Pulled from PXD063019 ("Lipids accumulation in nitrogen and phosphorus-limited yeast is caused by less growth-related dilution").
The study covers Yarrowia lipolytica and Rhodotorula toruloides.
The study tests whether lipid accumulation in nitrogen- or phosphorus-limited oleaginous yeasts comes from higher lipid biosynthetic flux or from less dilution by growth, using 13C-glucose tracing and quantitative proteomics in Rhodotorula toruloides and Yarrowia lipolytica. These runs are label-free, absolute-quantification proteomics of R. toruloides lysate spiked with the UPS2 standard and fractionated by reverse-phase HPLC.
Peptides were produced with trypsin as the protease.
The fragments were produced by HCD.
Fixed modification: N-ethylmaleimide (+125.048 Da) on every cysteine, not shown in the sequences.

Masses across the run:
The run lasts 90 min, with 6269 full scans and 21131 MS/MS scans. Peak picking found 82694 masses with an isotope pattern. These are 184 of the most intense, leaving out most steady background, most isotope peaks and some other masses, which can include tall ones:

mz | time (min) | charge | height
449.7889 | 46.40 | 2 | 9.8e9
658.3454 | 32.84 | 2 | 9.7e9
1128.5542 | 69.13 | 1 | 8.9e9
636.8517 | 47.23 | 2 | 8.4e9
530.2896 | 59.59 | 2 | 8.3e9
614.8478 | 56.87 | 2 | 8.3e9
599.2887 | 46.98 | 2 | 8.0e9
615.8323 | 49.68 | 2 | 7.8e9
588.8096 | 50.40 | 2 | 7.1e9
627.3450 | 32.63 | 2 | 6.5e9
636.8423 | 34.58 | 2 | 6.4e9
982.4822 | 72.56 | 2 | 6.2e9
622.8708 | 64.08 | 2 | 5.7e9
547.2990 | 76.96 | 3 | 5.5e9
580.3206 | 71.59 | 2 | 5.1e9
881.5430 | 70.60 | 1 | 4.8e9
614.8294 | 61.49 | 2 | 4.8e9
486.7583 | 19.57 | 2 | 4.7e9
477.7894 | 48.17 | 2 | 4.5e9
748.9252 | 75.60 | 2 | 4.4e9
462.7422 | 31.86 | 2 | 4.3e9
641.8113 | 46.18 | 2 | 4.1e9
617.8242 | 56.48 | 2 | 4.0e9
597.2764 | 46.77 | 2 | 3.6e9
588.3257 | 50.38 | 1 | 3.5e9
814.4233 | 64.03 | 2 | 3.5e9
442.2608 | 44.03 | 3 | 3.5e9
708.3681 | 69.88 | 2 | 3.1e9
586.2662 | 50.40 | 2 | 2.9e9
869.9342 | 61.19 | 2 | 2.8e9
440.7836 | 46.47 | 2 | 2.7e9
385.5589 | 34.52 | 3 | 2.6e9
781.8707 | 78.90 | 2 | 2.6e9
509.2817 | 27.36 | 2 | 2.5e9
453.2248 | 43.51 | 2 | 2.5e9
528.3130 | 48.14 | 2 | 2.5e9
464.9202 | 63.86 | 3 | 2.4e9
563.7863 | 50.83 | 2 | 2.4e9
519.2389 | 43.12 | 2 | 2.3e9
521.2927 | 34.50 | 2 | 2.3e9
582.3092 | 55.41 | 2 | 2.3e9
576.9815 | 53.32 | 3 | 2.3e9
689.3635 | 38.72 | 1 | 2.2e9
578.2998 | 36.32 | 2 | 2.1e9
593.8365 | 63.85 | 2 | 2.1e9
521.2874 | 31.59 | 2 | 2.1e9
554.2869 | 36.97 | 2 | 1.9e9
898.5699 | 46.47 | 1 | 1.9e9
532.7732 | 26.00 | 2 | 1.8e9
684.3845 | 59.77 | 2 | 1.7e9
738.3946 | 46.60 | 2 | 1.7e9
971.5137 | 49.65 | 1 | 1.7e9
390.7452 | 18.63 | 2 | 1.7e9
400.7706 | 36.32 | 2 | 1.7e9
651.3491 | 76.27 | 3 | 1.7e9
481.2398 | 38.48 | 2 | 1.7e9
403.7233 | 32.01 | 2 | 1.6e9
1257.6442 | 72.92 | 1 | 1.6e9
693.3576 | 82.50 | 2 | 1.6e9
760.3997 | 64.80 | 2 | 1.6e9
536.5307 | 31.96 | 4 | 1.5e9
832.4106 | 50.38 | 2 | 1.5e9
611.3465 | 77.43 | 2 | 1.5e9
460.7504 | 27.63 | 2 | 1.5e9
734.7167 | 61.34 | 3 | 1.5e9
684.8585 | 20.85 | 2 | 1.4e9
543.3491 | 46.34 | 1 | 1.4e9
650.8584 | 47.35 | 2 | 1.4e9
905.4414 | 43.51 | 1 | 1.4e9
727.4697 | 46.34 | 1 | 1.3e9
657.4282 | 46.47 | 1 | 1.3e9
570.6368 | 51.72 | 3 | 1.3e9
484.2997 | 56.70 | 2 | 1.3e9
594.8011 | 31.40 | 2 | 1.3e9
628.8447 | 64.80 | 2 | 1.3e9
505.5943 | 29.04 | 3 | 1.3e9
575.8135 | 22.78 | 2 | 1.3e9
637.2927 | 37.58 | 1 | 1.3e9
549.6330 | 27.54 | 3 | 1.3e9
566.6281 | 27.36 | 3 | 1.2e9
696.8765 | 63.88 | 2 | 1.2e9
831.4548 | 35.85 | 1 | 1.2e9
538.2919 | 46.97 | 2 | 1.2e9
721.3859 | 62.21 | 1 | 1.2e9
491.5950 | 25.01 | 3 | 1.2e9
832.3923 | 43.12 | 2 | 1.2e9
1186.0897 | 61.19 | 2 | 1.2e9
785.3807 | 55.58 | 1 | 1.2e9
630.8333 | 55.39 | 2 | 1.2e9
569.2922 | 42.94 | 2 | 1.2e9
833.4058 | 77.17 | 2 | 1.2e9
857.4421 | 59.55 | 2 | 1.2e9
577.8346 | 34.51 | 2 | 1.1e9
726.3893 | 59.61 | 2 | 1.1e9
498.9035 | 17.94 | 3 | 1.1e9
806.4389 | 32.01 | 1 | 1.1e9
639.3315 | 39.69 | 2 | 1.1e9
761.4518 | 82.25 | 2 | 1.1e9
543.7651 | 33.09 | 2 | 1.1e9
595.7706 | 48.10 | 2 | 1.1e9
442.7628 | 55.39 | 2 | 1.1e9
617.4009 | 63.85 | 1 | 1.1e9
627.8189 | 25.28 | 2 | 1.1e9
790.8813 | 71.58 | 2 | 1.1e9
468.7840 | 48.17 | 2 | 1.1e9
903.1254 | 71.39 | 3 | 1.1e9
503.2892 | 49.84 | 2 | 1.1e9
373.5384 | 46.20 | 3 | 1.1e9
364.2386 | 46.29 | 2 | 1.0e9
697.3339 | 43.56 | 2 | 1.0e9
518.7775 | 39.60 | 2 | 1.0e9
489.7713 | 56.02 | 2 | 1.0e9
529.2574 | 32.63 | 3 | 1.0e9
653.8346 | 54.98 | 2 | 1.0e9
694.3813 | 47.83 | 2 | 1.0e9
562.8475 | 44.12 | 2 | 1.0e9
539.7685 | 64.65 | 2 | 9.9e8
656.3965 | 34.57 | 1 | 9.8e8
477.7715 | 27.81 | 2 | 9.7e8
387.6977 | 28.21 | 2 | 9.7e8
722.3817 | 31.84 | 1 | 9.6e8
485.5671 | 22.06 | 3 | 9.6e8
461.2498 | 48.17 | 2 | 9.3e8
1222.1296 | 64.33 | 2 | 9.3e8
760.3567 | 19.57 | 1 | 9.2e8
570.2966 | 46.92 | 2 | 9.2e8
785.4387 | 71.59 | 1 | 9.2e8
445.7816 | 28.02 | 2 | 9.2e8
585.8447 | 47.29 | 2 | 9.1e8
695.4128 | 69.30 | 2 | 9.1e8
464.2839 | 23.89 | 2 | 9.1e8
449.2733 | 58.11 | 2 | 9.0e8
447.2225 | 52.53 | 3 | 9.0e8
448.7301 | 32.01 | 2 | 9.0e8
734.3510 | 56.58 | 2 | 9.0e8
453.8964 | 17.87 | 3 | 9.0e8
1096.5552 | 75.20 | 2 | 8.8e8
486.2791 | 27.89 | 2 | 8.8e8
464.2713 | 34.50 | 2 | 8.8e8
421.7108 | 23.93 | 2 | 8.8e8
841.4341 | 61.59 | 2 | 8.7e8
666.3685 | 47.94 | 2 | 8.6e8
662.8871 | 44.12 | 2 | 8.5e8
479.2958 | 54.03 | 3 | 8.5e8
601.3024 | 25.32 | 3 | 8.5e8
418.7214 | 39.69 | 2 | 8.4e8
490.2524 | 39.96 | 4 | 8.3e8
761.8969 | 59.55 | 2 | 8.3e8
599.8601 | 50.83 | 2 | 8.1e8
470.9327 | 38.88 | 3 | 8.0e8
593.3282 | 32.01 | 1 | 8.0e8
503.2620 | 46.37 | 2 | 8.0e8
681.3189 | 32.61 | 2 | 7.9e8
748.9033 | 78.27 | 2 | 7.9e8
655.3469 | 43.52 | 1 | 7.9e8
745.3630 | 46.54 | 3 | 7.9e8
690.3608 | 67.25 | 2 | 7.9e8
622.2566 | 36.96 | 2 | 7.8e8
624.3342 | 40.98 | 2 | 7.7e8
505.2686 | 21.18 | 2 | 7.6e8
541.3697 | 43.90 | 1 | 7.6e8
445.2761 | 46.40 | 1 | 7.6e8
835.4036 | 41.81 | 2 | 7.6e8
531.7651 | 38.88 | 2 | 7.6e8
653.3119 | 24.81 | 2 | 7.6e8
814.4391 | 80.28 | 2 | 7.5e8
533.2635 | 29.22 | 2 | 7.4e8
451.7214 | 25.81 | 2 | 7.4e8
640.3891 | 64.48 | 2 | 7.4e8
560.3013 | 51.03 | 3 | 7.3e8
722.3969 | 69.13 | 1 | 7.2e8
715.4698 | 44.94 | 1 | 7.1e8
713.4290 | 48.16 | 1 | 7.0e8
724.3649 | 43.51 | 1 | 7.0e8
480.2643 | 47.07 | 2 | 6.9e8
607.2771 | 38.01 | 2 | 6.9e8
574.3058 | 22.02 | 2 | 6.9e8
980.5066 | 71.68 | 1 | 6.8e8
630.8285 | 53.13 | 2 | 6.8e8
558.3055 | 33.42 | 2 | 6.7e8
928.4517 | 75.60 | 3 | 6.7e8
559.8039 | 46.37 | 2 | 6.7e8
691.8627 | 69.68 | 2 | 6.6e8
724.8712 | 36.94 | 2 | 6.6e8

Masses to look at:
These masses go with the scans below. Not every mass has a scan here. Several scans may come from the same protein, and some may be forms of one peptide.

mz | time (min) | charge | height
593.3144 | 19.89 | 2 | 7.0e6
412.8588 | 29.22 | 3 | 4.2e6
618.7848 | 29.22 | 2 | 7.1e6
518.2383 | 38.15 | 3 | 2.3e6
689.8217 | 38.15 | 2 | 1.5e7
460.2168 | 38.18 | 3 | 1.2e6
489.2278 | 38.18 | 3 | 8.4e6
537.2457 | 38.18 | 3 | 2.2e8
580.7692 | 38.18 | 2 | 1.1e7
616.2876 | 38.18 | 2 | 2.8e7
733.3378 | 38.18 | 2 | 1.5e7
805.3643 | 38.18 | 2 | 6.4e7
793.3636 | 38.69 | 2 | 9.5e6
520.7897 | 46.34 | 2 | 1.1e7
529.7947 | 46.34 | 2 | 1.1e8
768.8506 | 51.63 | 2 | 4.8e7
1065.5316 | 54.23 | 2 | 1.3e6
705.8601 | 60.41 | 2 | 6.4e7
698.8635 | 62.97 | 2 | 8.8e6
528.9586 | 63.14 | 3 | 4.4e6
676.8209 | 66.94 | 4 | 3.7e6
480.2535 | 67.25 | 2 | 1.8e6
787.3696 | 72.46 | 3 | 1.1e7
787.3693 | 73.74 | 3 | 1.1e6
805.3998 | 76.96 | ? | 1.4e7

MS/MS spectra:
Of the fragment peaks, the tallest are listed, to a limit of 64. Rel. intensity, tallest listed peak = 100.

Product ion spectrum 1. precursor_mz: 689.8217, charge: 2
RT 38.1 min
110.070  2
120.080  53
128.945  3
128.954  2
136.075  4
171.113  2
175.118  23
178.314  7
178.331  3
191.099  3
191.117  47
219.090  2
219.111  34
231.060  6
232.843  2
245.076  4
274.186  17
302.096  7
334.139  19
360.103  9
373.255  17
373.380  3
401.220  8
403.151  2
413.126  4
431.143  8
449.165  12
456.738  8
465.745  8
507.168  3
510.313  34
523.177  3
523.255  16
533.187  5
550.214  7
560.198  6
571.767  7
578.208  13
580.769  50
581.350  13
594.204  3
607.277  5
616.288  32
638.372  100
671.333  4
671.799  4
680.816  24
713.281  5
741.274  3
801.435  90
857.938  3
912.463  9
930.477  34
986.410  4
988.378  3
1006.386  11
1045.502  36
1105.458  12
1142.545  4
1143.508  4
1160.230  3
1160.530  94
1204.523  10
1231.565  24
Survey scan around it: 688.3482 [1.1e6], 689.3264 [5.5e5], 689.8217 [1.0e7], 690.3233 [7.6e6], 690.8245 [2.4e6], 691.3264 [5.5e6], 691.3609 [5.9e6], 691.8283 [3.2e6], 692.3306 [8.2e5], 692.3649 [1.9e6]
Fragment ions: {"y1 +R": 175.118, "y2 +V": 274.186, "y3 +V": 373.255, "y4 +H": 510.313, "y5 +A": 581.350, "y6 +G": 638.372, "y7 +Y": 801.435, "y7²⁺": 401.220, "y8 +E": 930.477, "y8²⁺": 465.745, "y9 +D": 1045.502, "y9²⁺": 523.255, "y10 +D": 1160.530, "y10²⁺": 580.769, "y11 +A": 1231.565, "y11²⁺": 616.288, "b2 +FA": 219.111, "b3 +D": 334.139, "b4 +D": 449.165, "b5 +E": 578.208, "b6 +Y": 741.274, "b9 +GAH": 1006.386, "b10 +V": 1105.458, "b11 +V": 1204.523, "y8-H2O": 912.463, "y8-H2O²⁺": 456.738, "y10-NH3": 1143.508, "y10-H2O²⁺": 571.767, "y11-H2O²⁺": 607.277, "b5-H2O": 560.198, "b9-H2O": 988.378, "a2": 191.117, "a5": 550.214, "a6": 713.281, "parent-H2O²⁺": 680.816, "int(DD)": 231.060, "int(DE)": 245.076, "int(ADD)": 302.096, "int(DDE)": 360.103, "immonium H": 110.070, "immonium F": 120.080, "immonium Y": 136.075}
Leading candidate: FADDEYGAHVVR [confident]
Protein: MFS transporter (FGENESH: predicted gene_5.511, A0A0K3CEZ7)

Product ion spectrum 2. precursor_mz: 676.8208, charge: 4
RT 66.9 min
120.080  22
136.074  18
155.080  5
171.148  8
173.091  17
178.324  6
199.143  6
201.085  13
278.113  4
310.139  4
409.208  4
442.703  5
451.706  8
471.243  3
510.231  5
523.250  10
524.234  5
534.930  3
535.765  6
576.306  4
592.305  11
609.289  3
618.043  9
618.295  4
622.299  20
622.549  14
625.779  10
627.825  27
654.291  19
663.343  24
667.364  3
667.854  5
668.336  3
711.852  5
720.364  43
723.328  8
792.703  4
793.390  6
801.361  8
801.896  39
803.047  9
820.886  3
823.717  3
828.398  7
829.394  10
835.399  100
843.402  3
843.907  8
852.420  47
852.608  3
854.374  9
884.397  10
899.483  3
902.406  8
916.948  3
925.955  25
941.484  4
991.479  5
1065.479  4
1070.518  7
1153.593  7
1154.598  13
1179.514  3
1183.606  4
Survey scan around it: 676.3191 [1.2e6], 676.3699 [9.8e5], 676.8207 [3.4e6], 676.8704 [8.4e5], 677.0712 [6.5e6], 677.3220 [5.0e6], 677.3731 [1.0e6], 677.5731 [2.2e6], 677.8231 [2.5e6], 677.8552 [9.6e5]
Fragment ions: {"y5": 576.306, "y7 +HD": 828.398, "y8 +L": 941.484, "y8²⁺": 471.243, "y9 +E": 1070.518, "y9²⁺": 535.765, "y10 +I": 1183.606, "y10²⁺": 592.305, "y11²⁺ +A": 627.825, "y12²⁺ +A": 663.343, "y13²⁺ +N": 720.364, "y14²⁺ +Y": 801.896, "y14³⁺": 534.930, "y15²⁺ +T": 852.420, "y16²⁺ +F": 925.955, "y17²⁺ +M": 991.479, "y21³⁺": 803.047, "y22³⁺ +P": 835.399, "b2 +AE": 201.085, "b6": 609.289, "b7 +N": 723.328, "b8 +M": 854.374, "y13-NH3²⁺": 711.852, "y14-NH3²⁺": 793.390, "y15-H2O²⁺": 843.402, "y15-NH3²⁺": 843.907, "y16-H2O²⁺": 916.948, "a2": 173.091, "int(YN)": 278.113, "int(PPD)": 310.139, "int(PPDV)": 409.208, "int(PPDVN)": 523.250, "int(PPDVNM)": 654.291, "immonium F": 120.080, "immonium Y": 136.074}
Leading candidate: AEPPDVNMFTYNAAIELHDGRTDK [confident]
Protein: Phospholipid-transporting ATPase (AAT19DRAFT_15426, A0A2T0A784)

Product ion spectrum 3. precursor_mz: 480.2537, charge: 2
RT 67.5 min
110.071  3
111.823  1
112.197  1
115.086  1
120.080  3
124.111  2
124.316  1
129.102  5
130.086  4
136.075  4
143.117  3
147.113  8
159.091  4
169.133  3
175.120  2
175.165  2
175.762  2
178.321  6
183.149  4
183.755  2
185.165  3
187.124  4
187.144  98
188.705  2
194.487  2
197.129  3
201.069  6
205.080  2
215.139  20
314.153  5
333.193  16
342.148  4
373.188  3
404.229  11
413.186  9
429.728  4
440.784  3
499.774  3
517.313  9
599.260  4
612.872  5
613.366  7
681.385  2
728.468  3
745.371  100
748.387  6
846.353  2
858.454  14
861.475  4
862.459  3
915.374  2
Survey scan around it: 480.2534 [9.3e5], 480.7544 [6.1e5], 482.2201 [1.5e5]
Fragment ions: {"y1 +K": 147.113, "y2 +W": 333.193, "y3 +A": 404.229, "y4 +L": 517.313, "y5 +C": 745.371, "y5²⁺": 373.188, "y6 +L": 858.454, "y6²⁺": 429.728, "b2 +TL": 215.139, "y1-H2O": 129.102, "y1-NH3": 130.086, "b2-H2O": 197.129, "a2": 187.144, "int(LC-CO)": 314.153, "int(LC)": 342.148, "int(CLA)": 413.186, "int(CLAW)": 599.260, "immonium W": 159.091}
Leading candidate: TLCLAWK [confident]
Protein: Phospholipid-transporting ATPase (AAT19DRAFT_15426, A0A2T0A784)

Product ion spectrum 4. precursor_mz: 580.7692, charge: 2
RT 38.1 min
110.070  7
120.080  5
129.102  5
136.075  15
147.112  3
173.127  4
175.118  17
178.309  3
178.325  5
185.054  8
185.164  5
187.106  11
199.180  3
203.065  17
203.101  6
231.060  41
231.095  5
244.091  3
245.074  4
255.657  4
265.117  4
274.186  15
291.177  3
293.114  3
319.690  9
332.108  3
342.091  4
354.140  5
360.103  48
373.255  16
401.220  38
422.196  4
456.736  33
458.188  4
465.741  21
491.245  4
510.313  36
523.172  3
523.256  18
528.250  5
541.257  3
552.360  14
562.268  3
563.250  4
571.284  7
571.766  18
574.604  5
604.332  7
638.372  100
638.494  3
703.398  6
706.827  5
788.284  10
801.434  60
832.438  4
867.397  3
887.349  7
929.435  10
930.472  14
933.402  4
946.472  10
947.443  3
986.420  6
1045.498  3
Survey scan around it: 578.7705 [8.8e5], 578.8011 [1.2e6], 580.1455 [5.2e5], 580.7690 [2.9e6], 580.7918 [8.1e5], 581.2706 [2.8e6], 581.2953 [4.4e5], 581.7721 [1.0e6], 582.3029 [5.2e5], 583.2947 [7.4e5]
Against scan 1, the neutral mass is about 218.11 Da lighter. The two peak together, so the shorter may have broken off the longer in the ion source. The peaks in common include scan 1's y4, y6, y7, y7²⁺, y8, y8²⁺, y9 and y9²⁺. Shifted by that mass: scan 1's b4 to 231.060 (b2 here), b5 to 360.103 (b3 here), b6 to 523.172 (b4 here), b9 to 788.284 (b7 here), b10 to 887.349 (b8 here).
Fragment ions: {"y1 +R": 175.118, "y2 +V": 274.186, "y3 +V": 373.255, "y4 +H": 510.313, "y5²⁺ +A": 291.177, "y6 +G": 638.372, "y6²⁺": 319.690, "y7 +Y": 801.434, "y7²⁺": 401.220, "y8 +E": 930.472, "y8²⁺": 465.741, "y9 +D": 1045.498, "y9²⁺": 523.256, "b2 +DD": 231.060, "b3 +E": 360.103, "b4 +Y": 523.172, "b7 +GAH": 788.284, "b8 +V": 887.349, "b9 +V": 986.420, "y8-H2O²⁺": 456.736, "b3-H2O": 342.091, "a2": 203.065, "a3": 332.108, "parent-H2O²⁺": 571.766, "int(DE)": 245.074, "int(EY-CO)": 265.117, "int(EY)": 293.114, "immonium H": 110.070, "immonium Y": 136.075}
Leading candidate: DDEYGAHVVR [confident]
Protein: MFS transporter (FGENESH: predicted gene_5.511, A0A0K3CEZ7)

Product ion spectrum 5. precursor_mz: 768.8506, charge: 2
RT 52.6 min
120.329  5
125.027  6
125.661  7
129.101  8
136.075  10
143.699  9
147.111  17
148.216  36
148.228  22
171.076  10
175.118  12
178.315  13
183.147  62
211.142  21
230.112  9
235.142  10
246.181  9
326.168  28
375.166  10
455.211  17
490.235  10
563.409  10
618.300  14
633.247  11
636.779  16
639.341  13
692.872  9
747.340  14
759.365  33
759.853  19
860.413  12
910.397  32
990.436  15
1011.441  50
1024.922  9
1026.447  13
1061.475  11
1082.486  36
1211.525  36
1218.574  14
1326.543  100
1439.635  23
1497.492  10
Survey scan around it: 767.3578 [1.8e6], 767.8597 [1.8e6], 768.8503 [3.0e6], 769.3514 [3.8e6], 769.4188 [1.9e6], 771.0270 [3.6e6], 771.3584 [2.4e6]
Fragment ions: {"y1 +R": 175.118, "y3 +WE": 490.235, "y4 +Q": 618.300, "y5 +E": 747.340, "y6 +Y": 910.397, "y7 +T": 1011.441, "y8 +A": 1082.486, "y9 +E": 1211.525, "y10 +D": 1326.543, "y11 +L": 1439.635, "b2 +PL": 211.142, "b3 +D": 326.168, "b4 +E": 455.211, "a2": 183.147, "parent-H2O²⁺": 759.853, "immonium Y": 136.075}
Leading candidate: PLDEATYEQWER [confident]
Protein: Phospholipid-transporting ATPase (AAT19DRAFT_15426, A0A2T0A784)

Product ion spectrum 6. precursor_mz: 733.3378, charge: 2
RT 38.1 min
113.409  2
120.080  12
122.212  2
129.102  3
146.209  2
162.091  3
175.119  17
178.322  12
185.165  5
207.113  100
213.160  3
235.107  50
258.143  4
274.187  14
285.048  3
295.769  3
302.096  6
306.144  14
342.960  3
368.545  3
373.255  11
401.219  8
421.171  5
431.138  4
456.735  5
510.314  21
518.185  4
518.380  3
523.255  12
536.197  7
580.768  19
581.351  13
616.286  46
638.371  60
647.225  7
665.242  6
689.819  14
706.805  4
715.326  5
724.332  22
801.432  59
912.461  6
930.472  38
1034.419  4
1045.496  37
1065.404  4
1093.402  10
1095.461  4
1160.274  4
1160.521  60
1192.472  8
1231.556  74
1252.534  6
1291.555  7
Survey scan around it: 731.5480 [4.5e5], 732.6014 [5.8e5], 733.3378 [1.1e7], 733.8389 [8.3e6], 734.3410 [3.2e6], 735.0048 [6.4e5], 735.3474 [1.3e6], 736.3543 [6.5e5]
Relative to scan 1, this peptide measures about 87.03 Da heavier. The two peak together, so the shorter may have broken off the longer in the ion source. Recurring here: that scan's y7²⁺, y8, y9, y9²⁺, y10, y10²⁺, y11 and y11²⁺. Shifted by that mass: that scan's b2 to 306.144 (b3 here), b3 to 421.171 (b4 here), b4 to 536.197 (b5 here), b5 to 665.242 (b6 here), b9 to 1093.402 (b10 here).
Fragment ions: {"y1 +R": 175.119, "y2 +V": 274.187, "y3 +V": 373.255, "y4 +H": 510.314, "y5 +A": 581.351, "y6 +G": 638.371, "y7 +Y": 801.432, "y7²⁺": 401.219, "y8 +E": 930.472, "y9 +D": 1045.496, "y9²⁺": 523.255, "y10 +D": 1160.521, "y10²⁺": 580.768, "y11 +A": 1231.556, "y11²⁺": 616.286, "y12²⁺ +F": 689.819, "b2 +SF": 235.107, "b3 +A": 306.144, "b4 +D": 421.171, "b5 +D": 536.197, "b6 +E": 665.242, "b10": 1093.402, "b11 +V": 1192.472, "b12 +V": 1291.555, "y8-H2O": 912.461, "y8-H2O²⁺": 456.735, "b5-H2O": 518.185, "b6-H2O": 647.225, "a2": 207.113, "parent-H2O²⁺": 724.332, "int(ADD)": 302.096, "int(ADDE)": 431.138, "immonium F": 120.080}
Leading candidate: SFADDEYGAHVVR [confident]
Protein: MFS transporter (FGENESH: predicted gene_5.511, A0A0K3CEZ7)

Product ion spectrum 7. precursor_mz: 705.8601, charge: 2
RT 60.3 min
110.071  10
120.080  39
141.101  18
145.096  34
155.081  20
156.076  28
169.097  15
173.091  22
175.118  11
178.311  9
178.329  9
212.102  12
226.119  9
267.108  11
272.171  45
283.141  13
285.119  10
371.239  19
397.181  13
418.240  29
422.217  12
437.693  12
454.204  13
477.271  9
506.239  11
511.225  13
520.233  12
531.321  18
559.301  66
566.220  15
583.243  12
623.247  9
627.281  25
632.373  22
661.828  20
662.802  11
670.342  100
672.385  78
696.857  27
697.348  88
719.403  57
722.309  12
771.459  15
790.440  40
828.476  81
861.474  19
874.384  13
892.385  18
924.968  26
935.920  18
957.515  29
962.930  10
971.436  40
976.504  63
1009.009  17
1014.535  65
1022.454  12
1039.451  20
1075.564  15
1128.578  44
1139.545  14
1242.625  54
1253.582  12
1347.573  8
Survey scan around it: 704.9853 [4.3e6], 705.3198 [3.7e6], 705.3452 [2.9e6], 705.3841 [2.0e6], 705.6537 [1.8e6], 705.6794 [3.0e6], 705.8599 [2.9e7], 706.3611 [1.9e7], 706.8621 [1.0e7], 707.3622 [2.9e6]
Fragment ions: {"y1 +R": 175.118, "y2 +P": 272.171, "y3 +V": 371.239, "y5 +GM": 559.301, "y6 +L": 672.385, "y7 +V": 771.459, "y8 +G": 828.476, "y9 +E": 957.515, "y10 +G": 1014.535, "y11 +N": 1128.578, "y12 +N": 1242.625, "y13²⁺ +P": 670.342, "b2 +AP": 169.097, "b3 +N": 283.141, "b4 +N": 397.181, "b5 +G": 454.204, "b6 +E": 583.243, "b12": 1139.545, "y13-NH3²⁺": 661.828, "b6-NH3": 566.220, "b7-NH3": 623.247, "b8-NH3": 722.309, "a2": 141.101, "parent-H2O²⁺": 696.857, "parent-NH3²⁺": 697.348, "int(PN)": 212.102}
Leading candidate: APNNGEGVLGMVPR [confident]
Protein: U3 small nucleolar RNA-associated protein 25 (FGENESH: predicted gene_5.538, A0A0K3CEY5)

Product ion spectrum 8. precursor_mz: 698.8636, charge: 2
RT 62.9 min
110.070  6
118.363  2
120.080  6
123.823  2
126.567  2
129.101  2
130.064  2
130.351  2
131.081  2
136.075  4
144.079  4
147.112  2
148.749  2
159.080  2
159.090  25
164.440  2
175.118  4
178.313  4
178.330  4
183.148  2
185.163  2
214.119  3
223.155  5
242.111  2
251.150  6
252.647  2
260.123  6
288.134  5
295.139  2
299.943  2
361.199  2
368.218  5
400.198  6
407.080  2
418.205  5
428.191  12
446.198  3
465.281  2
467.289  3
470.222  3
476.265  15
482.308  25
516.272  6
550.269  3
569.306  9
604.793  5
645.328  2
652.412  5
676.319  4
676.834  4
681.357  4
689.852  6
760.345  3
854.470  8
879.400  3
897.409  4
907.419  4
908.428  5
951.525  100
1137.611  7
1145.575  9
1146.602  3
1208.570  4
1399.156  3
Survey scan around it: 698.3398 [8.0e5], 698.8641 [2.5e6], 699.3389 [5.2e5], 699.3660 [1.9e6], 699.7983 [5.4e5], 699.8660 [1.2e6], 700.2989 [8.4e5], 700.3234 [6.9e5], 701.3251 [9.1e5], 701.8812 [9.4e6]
Fragment ions: {"y1 +R": 175.118, "y4 +PPL": 482.308, "y6 +AV": 652.412, "y8 +SD": 854.470, "y9 +P": 951.525, "y9²⁺": 476.265, "y10 +W": 1137.611, "y10²⁺": 569.306, "b3 +SAT": 260.123, "b4 +W": 446.198, "y4-NH3": 465.281, "b3-H2O": 242.111, "b4-H2O": 428.191, "b9-H2O": 897.409, "a2": 131.081, "a4": 418.205, "parent-H2O²⁺": 689.852, "int(TW)": 288.134, "int(PSDAV)": 470.222, "immonium W": 159.090}
Leading candidate: SATWPSDAVPPLR [confident]
Protein: BY PROTMAP: gi|472588711|gb|EMS26183.1| zinc finger, RING-type protein [Rhodosporidium toruloides NP11] gi|647396501|emb|CDR38769.1| RHTO0S03e13036g1_1 [Rhodosporidium toruloides] (FGENESH: predicted gene_17.8, A0A0K3CNW0)

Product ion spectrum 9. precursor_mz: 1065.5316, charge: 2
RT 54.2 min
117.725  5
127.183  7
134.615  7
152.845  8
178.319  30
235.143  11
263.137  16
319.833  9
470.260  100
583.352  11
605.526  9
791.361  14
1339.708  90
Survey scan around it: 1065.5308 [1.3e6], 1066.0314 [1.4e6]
Fragment ions: {"y4": 470.260, "y5 +L": 583.352, "y13": 1339.708, "b2 +VY": 263.137, "b7": 791.361, "a2": 235.143}
Leading candidate: VYVGDEQPAATDTTVLPPEK [possible]
Protein: Phospholipid-transporting ATPase (AAT19DRAFT_15426, A0A2T0A784), if the peptide is right

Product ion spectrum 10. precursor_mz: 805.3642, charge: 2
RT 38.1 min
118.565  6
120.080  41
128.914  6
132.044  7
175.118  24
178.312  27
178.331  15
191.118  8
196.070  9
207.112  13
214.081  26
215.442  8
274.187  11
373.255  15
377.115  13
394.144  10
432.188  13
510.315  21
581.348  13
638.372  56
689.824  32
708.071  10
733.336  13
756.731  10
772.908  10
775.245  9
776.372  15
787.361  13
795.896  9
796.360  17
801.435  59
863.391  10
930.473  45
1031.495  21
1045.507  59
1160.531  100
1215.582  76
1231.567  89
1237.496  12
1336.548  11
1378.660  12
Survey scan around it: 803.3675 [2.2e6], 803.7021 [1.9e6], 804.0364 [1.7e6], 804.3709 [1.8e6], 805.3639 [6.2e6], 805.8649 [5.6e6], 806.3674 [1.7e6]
Compared with scan 6, the neutral mass is about 144.05 Da heavier. The two peak together, so the shorter may have broken off the longer in the ion source. Shared peaks include that scan's y5, y6, y7, y8, y9, y10, y11 and y12²⁺. Shifted by that mass: scan 6's b11 to 1336.548 (b13 here).
Fragment ions: {"y1 +R": 175.118, "y2 +V": 274.187, "y3 +V": 373.255, "y4 +H": 510.315, "y5 +A": 581.348, "y6 +G": 638.372, "y7 +Y": 801.435, "y8 +E": 930.473, "y9 +D": 1045.507, "y10 +D": 1160.531, "y11 +A": 1231.567, "y12 +F": 1378.660, "y12²⁺": 689.824, "y13²⁺ +S": 733.336, "b12": 1237.496, "b13 +V": 1336.548, "b3-H2O": 214.081, "b5-H2O": 432.188, "parent-H2O²⁺": 796.360, "immonium F": 120.080}
Leading candidate: GSSFADDEYGAHVVR [confident]
Protein: MFS transporter (FGENESH: predicted gene_5.511, A0A0K3CEZ7)

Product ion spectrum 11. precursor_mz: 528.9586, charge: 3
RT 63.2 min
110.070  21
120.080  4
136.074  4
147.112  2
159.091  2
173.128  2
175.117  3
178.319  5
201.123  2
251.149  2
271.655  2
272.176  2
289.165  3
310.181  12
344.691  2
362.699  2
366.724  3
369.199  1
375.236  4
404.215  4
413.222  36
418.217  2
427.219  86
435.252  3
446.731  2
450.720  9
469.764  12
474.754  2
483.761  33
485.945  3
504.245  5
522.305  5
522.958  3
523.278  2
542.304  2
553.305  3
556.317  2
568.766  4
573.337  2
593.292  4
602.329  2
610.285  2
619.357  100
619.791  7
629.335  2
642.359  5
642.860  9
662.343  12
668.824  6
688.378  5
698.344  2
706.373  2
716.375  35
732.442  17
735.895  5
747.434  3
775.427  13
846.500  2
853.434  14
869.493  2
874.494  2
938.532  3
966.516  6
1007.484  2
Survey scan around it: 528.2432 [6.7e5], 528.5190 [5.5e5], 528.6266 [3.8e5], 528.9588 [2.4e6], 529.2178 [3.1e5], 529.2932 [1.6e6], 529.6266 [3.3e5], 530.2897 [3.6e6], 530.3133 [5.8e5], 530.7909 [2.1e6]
Fragment ions: {"y1 +R": 175.117, "y3 +LS": 375.236, "y4 +F": 522.305, "y5 +P": 619.357, "y5²⁺": 310.181, "y6 +L": 732.442, "y6²⁺": 366.724, "y7 +H": 869.493, "y7²⁺": 435.252, "y12³⁺": 485.945, "b5": 553.305, "b6 +Y": 716.375, "b7 +H": 853.434, "b7²⁺": 427.219, "b8 +L": 966.516, "b8²⁺": 483.761, "y5-NH3": 602.329, "b7-H2O²⁺": 418.217, "b8-H2O²⁺": 474.754, "a6": 688.378, "parent-H2O³⁺": 522.958, "parent-NH3³⁺": 523.278, "int(LS-CO)": 173.128, "int(LS)": 201.123, "int(HL)": 251.149, "immonium H": 110.070, "immonium F": 120.080, "immonium Y": 136.074}
Leading candidate: ERIPGYHLPFLSR [confident]
Protein: Uncharacterized protein (FGENESH: predicted gene_7.301, A0A0K3CHT5)

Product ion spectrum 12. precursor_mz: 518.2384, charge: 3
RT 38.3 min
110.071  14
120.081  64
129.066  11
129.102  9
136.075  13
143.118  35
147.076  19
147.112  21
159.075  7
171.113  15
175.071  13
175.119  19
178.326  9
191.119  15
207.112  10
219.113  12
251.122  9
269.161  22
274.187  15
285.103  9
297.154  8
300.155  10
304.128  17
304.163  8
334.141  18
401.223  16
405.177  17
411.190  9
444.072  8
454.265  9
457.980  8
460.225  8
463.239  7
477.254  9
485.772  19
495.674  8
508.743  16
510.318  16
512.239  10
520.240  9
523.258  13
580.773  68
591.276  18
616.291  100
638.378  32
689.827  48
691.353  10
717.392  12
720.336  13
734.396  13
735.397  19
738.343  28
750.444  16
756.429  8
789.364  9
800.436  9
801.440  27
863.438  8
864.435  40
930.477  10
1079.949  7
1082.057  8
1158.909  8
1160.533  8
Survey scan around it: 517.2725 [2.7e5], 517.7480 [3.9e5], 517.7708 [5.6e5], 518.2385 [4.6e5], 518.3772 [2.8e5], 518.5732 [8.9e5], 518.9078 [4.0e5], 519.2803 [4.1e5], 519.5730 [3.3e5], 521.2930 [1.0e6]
Against scan 10, the neutral mass is about 57.02 Da lighter. The two peak together, so the shorter may have broken off the longer in the ion source. The peaks in common include scan 10's y1, y2, y4, y6, y7, y8, y10 and y12²⁺.
Fragment ions: {"y1 +R": 175.119, "y2 +V": 274.187, "y4 +HV": 510.318, "y6 +GA": 638.378, "y7 +Y": 801.440, "y7²⁺": 401.223, "y8 +E": 930.477, "y9²⁺ +D": 523.258, "y10 +D": 1160.533, "y10²⁺": 580.773, "y11²⁺ +A": 616.291, "y12²⁺ +F": 689.827, "b2 +SS": 175.071, "b3-H2O": 304.128, "a2": 147.076, "parent-H2O³⁺": 512.239, "int(GA)": 129.066, "int(FA-CO)": 191.119, "int(FA)": 219.113, "int(FAD)": 334.141, "immonium H": 110.071, "immonium F": 120.081, "immonium Y": 136.075}
Leading candidate: SSFADDEYGAHVVR [confident]
Protein: MFS transporter (FGENESH: predicted gene_5.511, A0A0K3CEZ7)

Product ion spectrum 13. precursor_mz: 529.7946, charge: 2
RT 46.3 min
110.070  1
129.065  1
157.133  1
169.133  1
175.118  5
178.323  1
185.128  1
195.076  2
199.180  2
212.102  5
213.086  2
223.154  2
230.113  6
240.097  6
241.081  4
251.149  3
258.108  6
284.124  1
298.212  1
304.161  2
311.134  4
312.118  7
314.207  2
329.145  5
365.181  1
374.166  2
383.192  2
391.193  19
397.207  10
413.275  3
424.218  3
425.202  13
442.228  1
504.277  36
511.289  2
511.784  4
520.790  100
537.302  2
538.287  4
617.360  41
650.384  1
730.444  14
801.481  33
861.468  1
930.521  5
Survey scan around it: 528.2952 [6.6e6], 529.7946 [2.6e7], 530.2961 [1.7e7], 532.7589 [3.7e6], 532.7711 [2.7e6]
Fragment ions: {"y1 +R": 175.118, "y2 +E": 304.161, "y3 +S": 391.193, "y4 +L": 504.277, "y5 +L": 617.360, "y6 +L": 730.444, "y7 +A": 801.481, "y8 +E": 930.521, "b2 +QE": 258.108, "b3 +A": 329.145, "b4 +L": 442.228, "y3-NH3": 374.166, "b2-H2O": 240.097, "b2-NH3": 241.081, "b3-H2O": 311.134, "b3-NH3": 312.118, "b4-H2O": 424.218, "b4-NH3": 425.202, "b5-H2O": 537.302, "b5-NH3": 538.287, "b6-H2O": 650.384, "a2": 230.113, "parent-H2O²⁺": 520.790, "int(AL-CO)": 157.133, "int(AL)": 185.128, "int(ALL)": 298.212, "int(LLS)": 314.207}
Leading candidate: QEALLLSER [confident]
Protein: BY PROTMAP: gi|472583684|gb|EMS21308.1| ATP-dependent rrna helicase rrp3 [Rhodosporidium toruloides NP11] gi|647403272|emb|CDR49414.1| RHTO0S26e01244g1_1 [Rhodosporidium toruloides] (FGENESH: predicted gene_4.177, A0A0K3CDB7)

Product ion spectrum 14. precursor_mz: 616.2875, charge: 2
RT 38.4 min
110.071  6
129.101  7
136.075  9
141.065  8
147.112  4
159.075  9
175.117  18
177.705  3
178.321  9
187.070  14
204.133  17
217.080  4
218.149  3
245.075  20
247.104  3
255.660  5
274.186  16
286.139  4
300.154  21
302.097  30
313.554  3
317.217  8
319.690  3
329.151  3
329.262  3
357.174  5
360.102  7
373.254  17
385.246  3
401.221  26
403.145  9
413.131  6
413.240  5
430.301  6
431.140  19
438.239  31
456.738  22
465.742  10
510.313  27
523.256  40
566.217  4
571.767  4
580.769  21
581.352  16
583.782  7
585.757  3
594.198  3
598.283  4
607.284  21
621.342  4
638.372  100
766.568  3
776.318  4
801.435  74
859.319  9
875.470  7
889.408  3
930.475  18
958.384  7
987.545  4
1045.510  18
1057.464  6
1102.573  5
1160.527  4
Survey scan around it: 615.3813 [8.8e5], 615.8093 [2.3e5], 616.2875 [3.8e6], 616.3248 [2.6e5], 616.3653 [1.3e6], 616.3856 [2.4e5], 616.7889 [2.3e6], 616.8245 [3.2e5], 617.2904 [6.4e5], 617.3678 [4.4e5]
Against scan 4, the neutral mass is about 71.04 Da heavier. The two peak together, so the shorter may have broken off the longer in the ion source. Recurring here: that scan's y6, y6²⁺, y7, y7²⁺, y8, y8²⁺, y9 and y9²⁺. Shifted by that mass: scan 4's b2 to 302.097 (b3 here), b3 to 431.140 (b4 here), b4 to 594.198 (b5 here), b7 to 859.319 (b8 here), b8 to 958.384 (b9 here).
Fragment ions: {"y1 +R": 175.117, "y2 +V": 274.186, "y3 +V": 373.254, "y4 +H": 510.313, "y5 +A": 581.352, "y6 +G": 638.372, "y6²⁺": 319.690, "y7 +Y": 801.435, "y7²⁺": 401.221, "y8 +E": 930.475, "y8²⁺": 465.742, "y9 +D": 1045.510, "y9²⁺": 523.256, "y10 +D": 1160.527, "y10²⁺": 580.769, "b2 +AD": 187.070, "b3 +D": 302.097, "b4 +E": 431.140, "b5 +Y": 594.198, "b8 +GAH": 859.319, "b9 +V": 958.384, "b10 +V": 1057.464, "y6-NH3": 621.342, "y8-H2O²⁺": 456.738, "y10-H2O²⁺": 571.767, "b4-H2O": 413.131, "a2": 159.075, "a4": 403.145, "parent-H2O²⁺": 607.284, "int(DE-CO)": 217.080, "int(DE)": 245.075, "int(DDE)": 360.102, "immonium H": 110.071, "immonium Y": 136.075}
Leading candidate: ADDEYGAHVVR [confident]
Protein: MFS transporter (FGENESH: predicted gene_5.511, A0A0K3CEZ7)

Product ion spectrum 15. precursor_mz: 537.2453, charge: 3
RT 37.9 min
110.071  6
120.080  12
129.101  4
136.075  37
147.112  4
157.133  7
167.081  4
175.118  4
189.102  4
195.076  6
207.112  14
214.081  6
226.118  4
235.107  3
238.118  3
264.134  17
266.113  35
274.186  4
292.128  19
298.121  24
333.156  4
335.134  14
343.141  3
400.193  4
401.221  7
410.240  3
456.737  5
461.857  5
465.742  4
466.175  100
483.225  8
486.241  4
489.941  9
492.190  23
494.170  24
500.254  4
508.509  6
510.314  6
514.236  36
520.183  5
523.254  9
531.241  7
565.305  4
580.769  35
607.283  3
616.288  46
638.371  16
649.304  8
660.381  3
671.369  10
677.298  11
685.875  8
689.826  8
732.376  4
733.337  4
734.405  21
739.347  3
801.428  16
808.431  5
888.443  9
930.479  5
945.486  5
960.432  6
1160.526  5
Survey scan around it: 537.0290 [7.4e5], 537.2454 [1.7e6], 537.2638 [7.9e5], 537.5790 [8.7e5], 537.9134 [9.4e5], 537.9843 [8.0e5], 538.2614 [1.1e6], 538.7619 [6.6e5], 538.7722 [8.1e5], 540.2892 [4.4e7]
The same neutral mass as scan 10, at another charge and at about the same time. Shared peaks include that scan's y2, y4, y6, y7, y8, y10, y12²⁺ and y13²⁺.
Fragment ions: {"y1 +R": 175.118, "y2 +V": 274.186, "y4 +HV": 510.314, "y6 +GA": 638.371, "y7 +Y": 801.428, "y7²⁺": 401.221, "y8 +E": 930.479, "y8²⁺": 465.742, "y9²⁺ +D": 523.254, "y10 +D": 1160.526, "y10²⁺": 580.769, "y11²⁺ +A": 616.288, "y12²⁺ +F": 689.826, "y13²⁺ +S": 733.337, "y8-H2O²⁺": 456.737, "y11-H2O²⁺": 607.283, "b3-H2O": 214.081, "parent-H2O³⁺": 531.241, "int(YGA)": 292.128, "immonium H": 110.071, "immonium F": 120.080, "immonium Y": 136.075}
Leading candidate: GSSFADDEYGAHVVR [confident]
Protein: MFS transporter (FGENESH: predicted gene_5.511, A0A0K3CEZ7)

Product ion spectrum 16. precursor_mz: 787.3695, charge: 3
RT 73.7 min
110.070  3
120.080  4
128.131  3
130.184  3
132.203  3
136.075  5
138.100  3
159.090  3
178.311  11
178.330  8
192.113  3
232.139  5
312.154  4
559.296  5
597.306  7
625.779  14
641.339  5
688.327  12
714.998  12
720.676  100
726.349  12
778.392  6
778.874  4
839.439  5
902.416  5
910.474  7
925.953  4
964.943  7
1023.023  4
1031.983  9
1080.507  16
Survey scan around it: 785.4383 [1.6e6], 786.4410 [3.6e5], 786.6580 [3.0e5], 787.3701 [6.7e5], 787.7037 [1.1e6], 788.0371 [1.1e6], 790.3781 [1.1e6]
Against scan 2, this peptide measures about 344.17 Da lighter. Shifted by that mass, divided by the ion's charge: that scan's y5 to 232.139 (y2 here), y8 to 597.306 (y5 here), y9 to 726.349 (y6 here), y10 to 839.439 (y7 here), y21³⁺ to 688.327 (y18³⁺ here).
Fragment ions: {"y2 +GR": 232.139, "y5 +LHD": 597.306, "y6 +E": 726.349, "y7 +I": 839.439, "y8 +A": 910.474, "y16²⁺": 925.953, "y18²⁺ +PD": 1031.983, "y18³⁺": 688.327, "y19²⁺ +P": 1080.507, "y19³⁺": 720.676, "int(PDV)": 312.154, "immonium H": 110.070, "immonium F": 120.080, "immonium Y": 136.075}
Leading candidate: AEPPDVNMFTYNAAIELHDGR [probable]
Protein: Phospholipid-transporting ATPase (AAT19DRAFT_15426, A0A2T0A784)

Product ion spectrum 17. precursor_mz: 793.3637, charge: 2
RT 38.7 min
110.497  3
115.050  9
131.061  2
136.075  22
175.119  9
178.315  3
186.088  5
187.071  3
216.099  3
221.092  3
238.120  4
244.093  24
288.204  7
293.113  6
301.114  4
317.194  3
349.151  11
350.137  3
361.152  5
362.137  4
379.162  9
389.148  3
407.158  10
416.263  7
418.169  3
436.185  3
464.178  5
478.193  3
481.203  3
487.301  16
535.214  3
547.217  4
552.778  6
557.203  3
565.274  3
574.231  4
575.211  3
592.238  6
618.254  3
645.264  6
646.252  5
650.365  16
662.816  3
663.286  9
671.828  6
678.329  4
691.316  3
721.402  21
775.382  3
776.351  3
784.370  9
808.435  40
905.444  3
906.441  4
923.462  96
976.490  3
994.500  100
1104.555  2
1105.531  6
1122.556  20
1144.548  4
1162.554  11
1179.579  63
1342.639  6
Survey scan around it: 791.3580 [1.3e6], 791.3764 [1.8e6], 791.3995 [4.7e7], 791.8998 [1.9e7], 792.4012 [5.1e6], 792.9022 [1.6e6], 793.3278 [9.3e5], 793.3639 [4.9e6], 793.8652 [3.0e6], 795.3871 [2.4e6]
Fragment ions: {"y1 +R": 175.119, "y2 +L": 288.204, "y3 +Q": 416.263, "y4 +A": 487.301, "y5 +Y": 650.365, "y6 +A": 721.402, "y7 +S": 808.435, "y8 +N(deam)": 923.462, "y9 +A": 994.500, "y10 +Q": 1122.556, "y11 +G": 1179.579, "y12 +Y": 1342.639, "y12²⁺": 671.828, "b2 +GG": 115.050, "b3 +E": 244.093, "b4 +Y": 407.158, "b5 +G": 464.178, "b6 +Q": 592.238, "y8-H2O": 905.444, "y8-NH3": 906.441, "y9-H2O": 976.490, "y10-H2O": 1104.555, "y10-NH3": 1105.531, "y10-H2O²⁺": 552.778, "y11-NH3": 1162.554, "y12-H2O²⁺": 662.816, "b4-H2O": 389.148, "b6-H2O": 574.231, "b6-NH3": 575.211, "b7-H2O": 645.264, "b7-NH3": 646.252, "a3": 216.099, "a4": 379.162, "a5": 436.185, "parent-H2O²⁺": 784.370, "int(GQ)": 186.088, "int(GE)": 187.071, "int(YG)": 221.092, "int(EY)": 293.113, "int(YGQ)": 349.151, "int(GEY)": 350.137, "int(EYGQ)": 478.193, "immonium Y": 136.075}
Leading candidate: GGEYGQAN(deam)SAYAQLR [confident]
Protein: Phospholipid-transporting ATPase (AAT19DRAFT_15426, A0A2T0A784)

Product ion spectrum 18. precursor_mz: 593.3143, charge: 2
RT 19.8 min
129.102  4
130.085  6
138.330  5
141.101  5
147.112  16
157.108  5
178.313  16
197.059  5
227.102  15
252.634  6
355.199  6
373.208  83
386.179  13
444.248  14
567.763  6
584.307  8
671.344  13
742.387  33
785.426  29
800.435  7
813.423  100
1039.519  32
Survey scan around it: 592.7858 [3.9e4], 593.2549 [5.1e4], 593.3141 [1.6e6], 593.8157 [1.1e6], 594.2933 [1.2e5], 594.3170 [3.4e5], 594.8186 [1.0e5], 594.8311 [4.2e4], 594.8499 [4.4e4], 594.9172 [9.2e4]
Fragment ions: {"y1 +K": 147.112, "y3 +PE": 373.208, "y4 +A": 444.248, "b3 +RND": 386.179, "b6 +ITA": 671.344, "b7 +A": 742.387, "b8 +A": 813.423, "b10 +PE": 1039.519, "y1-H2O": 129.102, "y1-NH3": 130.085, "y3-H2O": 355.199, "a8": 785.426, "parent-H2O²⁺": 584.307, "int(PE)": 227.102}
Leading candidate: RNDITAAAPEK [confident]
Protein: Uncharacterized protein (FGENESH: predicted gene_15.213, A0A0K3CUV2)

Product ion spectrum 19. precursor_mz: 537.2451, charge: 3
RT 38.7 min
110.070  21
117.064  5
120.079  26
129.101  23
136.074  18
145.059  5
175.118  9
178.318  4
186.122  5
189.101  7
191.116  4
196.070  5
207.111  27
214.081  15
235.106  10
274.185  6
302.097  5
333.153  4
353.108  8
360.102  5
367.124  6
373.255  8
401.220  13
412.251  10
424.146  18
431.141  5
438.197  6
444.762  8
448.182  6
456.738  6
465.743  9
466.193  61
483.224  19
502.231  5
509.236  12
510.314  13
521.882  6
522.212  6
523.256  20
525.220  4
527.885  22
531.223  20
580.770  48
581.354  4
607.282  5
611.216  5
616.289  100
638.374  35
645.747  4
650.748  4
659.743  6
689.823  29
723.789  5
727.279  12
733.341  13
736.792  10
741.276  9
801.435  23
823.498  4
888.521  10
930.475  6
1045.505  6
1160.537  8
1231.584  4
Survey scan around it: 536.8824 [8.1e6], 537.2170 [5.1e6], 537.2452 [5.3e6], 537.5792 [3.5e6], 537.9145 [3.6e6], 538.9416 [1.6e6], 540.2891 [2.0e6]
Same neutral mass as scan 10, in a different charge state. The peaks in common include that scan's y5, y6, y7, y8, y9, y10, y12²⁺ and y13²⁺.
Fragment ions: {"y1 +R": 175.118, "y2 +V": 274.185, "y3 +V": 373.255, "y4 +H": 510.314, "y5 +A": 581.354, "y6 +G": 638.374, "y7 +Y": 801.435, "y7²⁺": 401.220, "y8 +E": 930.475, "y8²⁺": 465.743, "y9 +D": 1045.505, "y9²⁺": 523.256, "y10 +D": 1160.537, "y10²⁺": 580.770, "y11²⁺ +A": 616.289, "y12²⁺ +F": 689.823, "y13²⁺ +S": 733.341, "b2 +GS": 145.059, "y8-H2O²⁺": 456.738, "y11-H2O²⁺": 607.282, "b3-H2O": 214.081, "a2": 117.064, "int(SF-CO)": 207.111, "int(SF)": 235.106, "int(ADD)": 302.097, "int(DDE)": 360.102, "int(ADDE)": 431.141, "immonium H": 110.070, "immonium F": 120.079, "immonium Y": 136.074}
Leading candidate: GSSFADDEYGAHVVR [confident]
Protein: MFS transporter (FGENESH: predicted gene_5.511, A0A0K3CEZ7)

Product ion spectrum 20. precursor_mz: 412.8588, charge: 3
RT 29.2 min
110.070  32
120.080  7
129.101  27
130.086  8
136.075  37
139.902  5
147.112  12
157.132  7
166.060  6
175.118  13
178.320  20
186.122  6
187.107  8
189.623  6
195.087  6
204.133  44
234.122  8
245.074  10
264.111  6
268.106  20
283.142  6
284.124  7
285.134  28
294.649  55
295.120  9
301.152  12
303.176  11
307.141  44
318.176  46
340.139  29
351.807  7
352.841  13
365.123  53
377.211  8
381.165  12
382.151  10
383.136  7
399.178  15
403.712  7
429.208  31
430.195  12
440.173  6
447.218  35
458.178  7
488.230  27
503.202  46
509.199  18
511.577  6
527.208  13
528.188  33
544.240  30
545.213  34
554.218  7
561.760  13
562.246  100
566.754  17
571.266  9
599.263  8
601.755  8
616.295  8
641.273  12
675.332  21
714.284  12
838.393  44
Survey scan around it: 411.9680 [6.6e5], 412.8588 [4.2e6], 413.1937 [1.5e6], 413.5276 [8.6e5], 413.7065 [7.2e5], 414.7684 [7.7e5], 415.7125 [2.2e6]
Fragment ions: {"y1 +K": 147.112, "y2 +G": 204.133, "y3 +N": 318.176, "y4 +E": 447.218, "y7 +YID": 838.393, "y8²⁺ +H": 488.230, "y9²⁺ +F": 561.760, "b3 +NFH": 399.178, "b4 +Y": 562.246, "b5 +I": 675.332, "y1-H2O": 129.101, "y1-NH3": 130.086, "y2-H2O": 186.122, "y2-NH3": 187.107, "y3-NH3": 301.152, "y4-H2O": 429.208, "y4-NH3": 430.195, "b3-H2O": 381.165, "b3-NH3": 382.151, "b4-H2O": 544.240, "b4-NH3": 545.213, "a2": 234.122, "int(FH)": 285.134, "immonium H": 110.070, "immonium F": 120.080, "immonium Y": 136.075}
Leading candidate: NFHYIDENGK [confident]
Protein: ENTH domain-containing protein (AAT19DRAFT_9903, A0A2T0A195)

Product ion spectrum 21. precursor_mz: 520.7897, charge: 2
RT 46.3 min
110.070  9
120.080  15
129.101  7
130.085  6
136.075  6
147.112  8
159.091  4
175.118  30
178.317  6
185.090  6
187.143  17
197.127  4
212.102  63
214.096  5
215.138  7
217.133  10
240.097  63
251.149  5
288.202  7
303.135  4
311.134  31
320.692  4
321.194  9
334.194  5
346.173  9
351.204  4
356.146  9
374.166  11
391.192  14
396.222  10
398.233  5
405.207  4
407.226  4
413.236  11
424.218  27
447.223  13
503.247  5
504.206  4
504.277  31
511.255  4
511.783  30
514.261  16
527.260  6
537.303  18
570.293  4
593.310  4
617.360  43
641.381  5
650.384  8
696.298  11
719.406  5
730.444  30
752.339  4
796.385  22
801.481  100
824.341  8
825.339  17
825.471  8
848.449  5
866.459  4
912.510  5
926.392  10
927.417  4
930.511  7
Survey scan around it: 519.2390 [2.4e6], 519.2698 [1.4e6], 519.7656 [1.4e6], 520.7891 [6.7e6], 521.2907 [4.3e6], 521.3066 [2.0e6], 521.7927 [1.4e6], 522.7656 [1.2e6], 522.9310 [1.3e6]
Compared with scan 13, this peptide measures about 18.01 Da lighter. Recurring here: scan 13's y1, y3, y4, y5, y6 and y7. Shifted by that mass: that scan's b2 to 240.097, b3 to 311.134, b4 to 424.218, y8 to 912.510.
Fragment ions: {"y1 +R": 175.118, "y3 +SE": 391.192, "y4 +L": 504.277, "y5 +L": 617.360, "y6 +L": 730.444, "y7 +A": 801.481, "y8 +E(-h2o)": 912.510, "b2 +QE(-h2o)": 240.097, "b3 +A": 311.134, "b4 +L": 424.218, "b5 +L": 537.303, "b6 +L": 650.384, "b8 +SE": 866.459, "y3-NH3": 374.166, "b7-H2O": 719.406, "b8-H2O": 848.449, "a2": 212.102, "a4": 396.222, "parent-H2O²⁺": 511.783}
Leading candidate: QE(-h2o)ALLLSER [probable]
Protein: BY PROTMAP: gi|472583684|gb|EMS21308.1| ATP-dependent rrna helicase rrp3 [Rhodosporidium toruloides NP11] gi|647403272|emb|CDR49414.1| RHTO0S26e01244g1_1 [Rhodosporidium toruloides] (FGENESH: predicted gene_4.177, A0A0K3CDB7)

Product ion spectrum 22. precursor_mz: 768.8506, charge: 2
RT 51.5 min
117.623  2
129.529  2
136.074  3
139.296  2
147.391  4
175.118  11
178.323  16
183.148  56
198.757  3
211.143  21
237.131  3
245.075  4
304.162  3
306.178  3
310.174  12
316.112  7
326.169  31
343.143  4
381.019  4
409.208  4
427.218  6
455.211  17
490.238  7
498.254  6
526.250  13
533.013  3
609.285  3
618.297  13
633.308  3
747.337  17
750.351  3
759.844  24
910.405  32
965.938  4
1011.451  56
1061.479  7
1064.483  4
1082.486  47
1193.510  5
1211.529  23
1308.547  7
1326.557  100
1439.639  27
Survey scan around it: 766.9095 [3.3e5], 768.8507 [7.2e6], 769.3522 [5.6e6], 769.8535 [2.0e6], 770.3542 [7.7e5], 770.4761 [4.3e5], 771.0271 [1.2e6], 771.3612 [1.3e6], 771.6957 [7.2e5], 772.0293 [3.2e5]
The same precursor as scan 5. The peaks in common include scan 5's y4, y5, y6, y7, y8, y9, y10 and y11.
Fragment ions: {"y1 +R": 175.118, "y2 +E": 304.162, "y3 +W": 490.238, "y4 +Q": 618.297, "y5 +E": 747.337, "y6 +Y": 910.405, "y7 +T": 1011.451, "y8 +A": 1082.486, "y9 +E": 1211.529, "y10 +D": 1326.557, "y11 +L": 1439.639, "b2 +PL": 211.143, "b3 +D": 326.169, "b4 +E": 455.211, "b5 +A": 526.250, "y8-H2O": 1064.483, "y9-H2O": 1193.510, "y10-H2O": 1308.547, "b6-H2O": 609.285, "a2": 183.148, "a4": 427.218, "a5": 498.254, "parent-H2O²⁺": 759.844, "int(DE)": 245.075, "int(DEA)": 316.112, "immonium Y": 136.074}
Leading candidate: PLDEATYEQWER [confident]
Protein: Phospholipid-transporting ATPase (AAT19DRAFT_15426, A0A2T0A784)

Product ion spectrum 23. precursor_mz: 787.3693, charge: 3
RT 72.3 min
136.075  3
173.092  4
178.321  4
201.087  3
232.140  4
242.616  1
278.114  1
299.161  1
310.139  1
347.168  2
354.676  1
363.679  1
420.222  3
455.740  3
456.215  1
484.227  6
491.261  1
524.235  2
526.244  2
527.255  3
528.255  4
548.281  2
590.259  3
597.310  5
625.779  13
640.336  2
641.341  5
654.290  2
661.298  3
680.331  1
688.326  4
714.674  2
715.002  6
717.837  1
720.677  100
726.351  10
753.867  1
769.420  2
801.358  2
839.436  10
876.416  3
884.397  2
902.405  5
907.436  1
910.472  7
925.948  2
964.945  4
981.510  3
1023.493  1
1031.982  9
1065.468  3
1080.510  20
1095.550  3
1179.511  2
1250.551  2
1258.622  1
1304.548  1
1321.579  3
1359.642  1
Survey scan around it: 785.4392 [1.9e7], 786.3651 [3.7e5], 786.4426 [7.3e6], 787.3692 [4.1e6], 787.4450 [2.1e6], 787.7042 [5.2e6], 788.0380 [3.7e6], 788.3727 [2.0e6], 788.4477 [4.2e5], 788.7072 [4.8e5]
The same precursor as scan 16. Shared peaks include scan 16's y6, y7, y8, y16²⁺, y18²⁺, y18³⁺, y19²⁺ and y19³⁺.
Fragment ions: {"y2 +GR": 232.140, "y3 +D": 347.168, "y4 +H": 484.227, "y4²⁺": 242.616, "y5 +L": 597.310, "y5²⁺": 299.161, "y6 +E": 726.351, "y6²⁺": 363.679, "y7 +I": 839.436, "y7²⁺": 420.222, "y8 +A": 910.472, "y8²⁺": 455.740, "y9 +A": 981.510, "y9²⁺": 491.261, "y10 +N": 1095.550, "y10²⁺": 548.281, "y11 +Y": 1258.622, "y12²⁺ +T": 680.331, "y13²⁺ +F": 753.867, "y15²⁺ +NM": 876.416, "y16²⁺ +V": 925.948, "y18²⁺ +PD": 1031.982, "y18³⁺": 688.326, "y19²⁺ +P": 1080.510, "y19³⁺": 720.677, "b2 +AE": 201.087, "y6-H2O²⁺": 354.676, "a2": 173.092, "int(PPD)": 310.139, "int(PPDVNM)": 654.290, "immonium Y": 136.075}
Leading candidate: AEPPDVNMFTYNAAIELHDGR [confident]
Protein: Phospholipid-transporting ATPase (AAT19DRAFT_15426, A0A2T0A784)

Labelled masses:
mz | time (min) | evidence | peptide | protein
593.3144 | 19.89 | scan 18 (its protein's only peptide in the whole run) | RNDITAAAPEK | Uncharacterized protein (A0A0K3CUV2) (rests on one peptide)
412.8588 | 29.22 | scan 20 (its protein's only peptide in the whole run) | NFHYIDENGK | ENTH domain-containing protein (A0A2T0A195) (rests on one peptide)
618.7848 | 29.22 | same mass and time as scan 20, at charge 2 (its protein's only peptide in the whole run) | NFHYIDENGK | ENTH domain-containing protein (A0A2T0A195) (rests on one peptide)
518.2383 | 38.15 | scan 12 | SSFADDEYGAHVVR | MFS transporter (A0A0K3CEZ7)
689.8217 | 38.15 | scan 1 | FADDEYGAHVVR | MFS transporter (A0A0K3CEZ7)
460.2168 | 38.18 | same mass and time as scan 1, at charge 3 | FADDEYGAHVVR | MFS transporter (A0A0K3CEZ7)
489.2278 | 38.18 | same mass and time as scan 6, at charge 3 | SFADDEYGAHVVR | MFS transporter (A0A0K3CEZ7)
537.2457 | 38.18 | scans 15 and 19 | GSSFADDEYGAHVVR | MFS transporter (A0A0K3CEZ7)
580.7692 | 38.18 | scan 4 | DDEYGAHVVR | MFS transporter (A0A0K3CEZ7)
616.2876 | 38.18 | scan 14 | ADDEYGAHVVR | MFS transporter (A0A0K3CEZ7)
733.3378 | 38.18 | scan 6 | SFADDEYGAHVVR | MFS transporter (A0A0K3CEZ7)
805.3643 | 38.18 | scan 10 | GSSFADDEYGAHVVR | MFS transporter (A0A0K3CEZ7)
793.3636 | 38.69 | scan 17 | GGEYGQAN(deam)SAYAQLR | Phospholipid-transporting ATPase (A0A2T0A784)
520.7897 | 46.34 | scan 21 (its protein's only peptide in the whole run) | QE(-h2o)ALLLSER | BY PROTMAP: gi|472583684|gb|EMS21308.1| ATP-dependent rrna helicase rrp3 [Rhodosporidium toruloides NP11] gi|647403272|emb|CDR49414.1| RHTO0S26e01244g1_1 [Rhodosporidium toruloides] (A0A0K3CDB7) (rests on one peptide)
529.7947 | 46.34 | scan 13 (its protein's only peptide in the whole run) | QEALLLSER | BY PROTMAP: gi|472583684|gb|EMS21308.1| ATP-dependent rrna helicase rrp3 [Rhodosporidium toruloides NP11] gi|647403272|emb|CDR49414.1| RHTO0S26e01244g1_1 [Rhodosporidium toruloides] (A0A0K3CDB7) (rests on one peptide)
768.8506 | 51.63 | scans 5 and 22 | PLDEATYEQWER | Phospholipid-transporting ATPase (A0A2T0A784)
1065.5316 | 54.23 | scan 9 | VYVGDEQPAATDTTVLPPEK (uncertain) | Phospholipid-transporting ATPase (A0A2T0A784), if the peptide is right
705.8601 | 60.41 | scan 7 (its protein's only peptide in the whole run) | APNNGEGVLGMVPR | U3 small nucleolar RNA-associated protein 25 (A0A0K3CEY5) (rests on one peptide)
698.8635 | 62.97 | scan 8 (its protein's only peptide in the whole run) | SATWPSDAVPPLR | BY PROTMAP: gi|472588711|gb|EMS26183.1| zinc finger, RING-type protein [Rhodosporidium toruloides NP11] gi|647396501|emb|CDR38769.1| RHTO0S03e13036g1_1 [Rhodosporidium toruloides] (A0A0K3CNW0) (rests on one peptide)
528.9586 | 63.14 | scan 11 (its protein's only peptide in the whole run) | ERIPGYHLPFLSR | Uncharacterized protein (A0A0K3CHT5) (rests on one peptide)
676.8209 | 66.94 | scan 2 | AEPPDVNMFTYNAAIELHDGRTDK | Phospholipid-transporting ATPase (A0A2T0A784)
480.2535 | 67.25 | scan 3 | TLCLAWK | Phospholipid-transporting ATPase (A0A2T0A784)
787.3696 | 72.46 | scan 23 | AEPPDVNMFTYNAAIELHDGR | Phospholipid-transporting ATPase (A0A2T0A784)
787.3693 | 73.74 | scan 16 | AEPPDVNMFTYNAAIELHDGR | Phospholipid-transporting ATPase (A0A2T0A784)
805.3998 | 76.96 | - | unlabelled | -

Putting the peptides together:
- Scans 1, 4, 6, 10, 12, 14, 15 and 19: 6 peptides of MFS transporter (FGENESH: predicted gene_5.511, A0A0K3CEZ7). These scans cover residues 68-82 of its 580 residues.
- Scans 2, 3, 5, 16, 17, 22 and 23: 5 peptides of Phospholipid-transporting ATPase (AAT19DRAFT_15426, A0A2T0A784). These scans cover residues 473-496, 907-925 and 1014-1028 of its 1638 residues. Scan 9 may belong here too.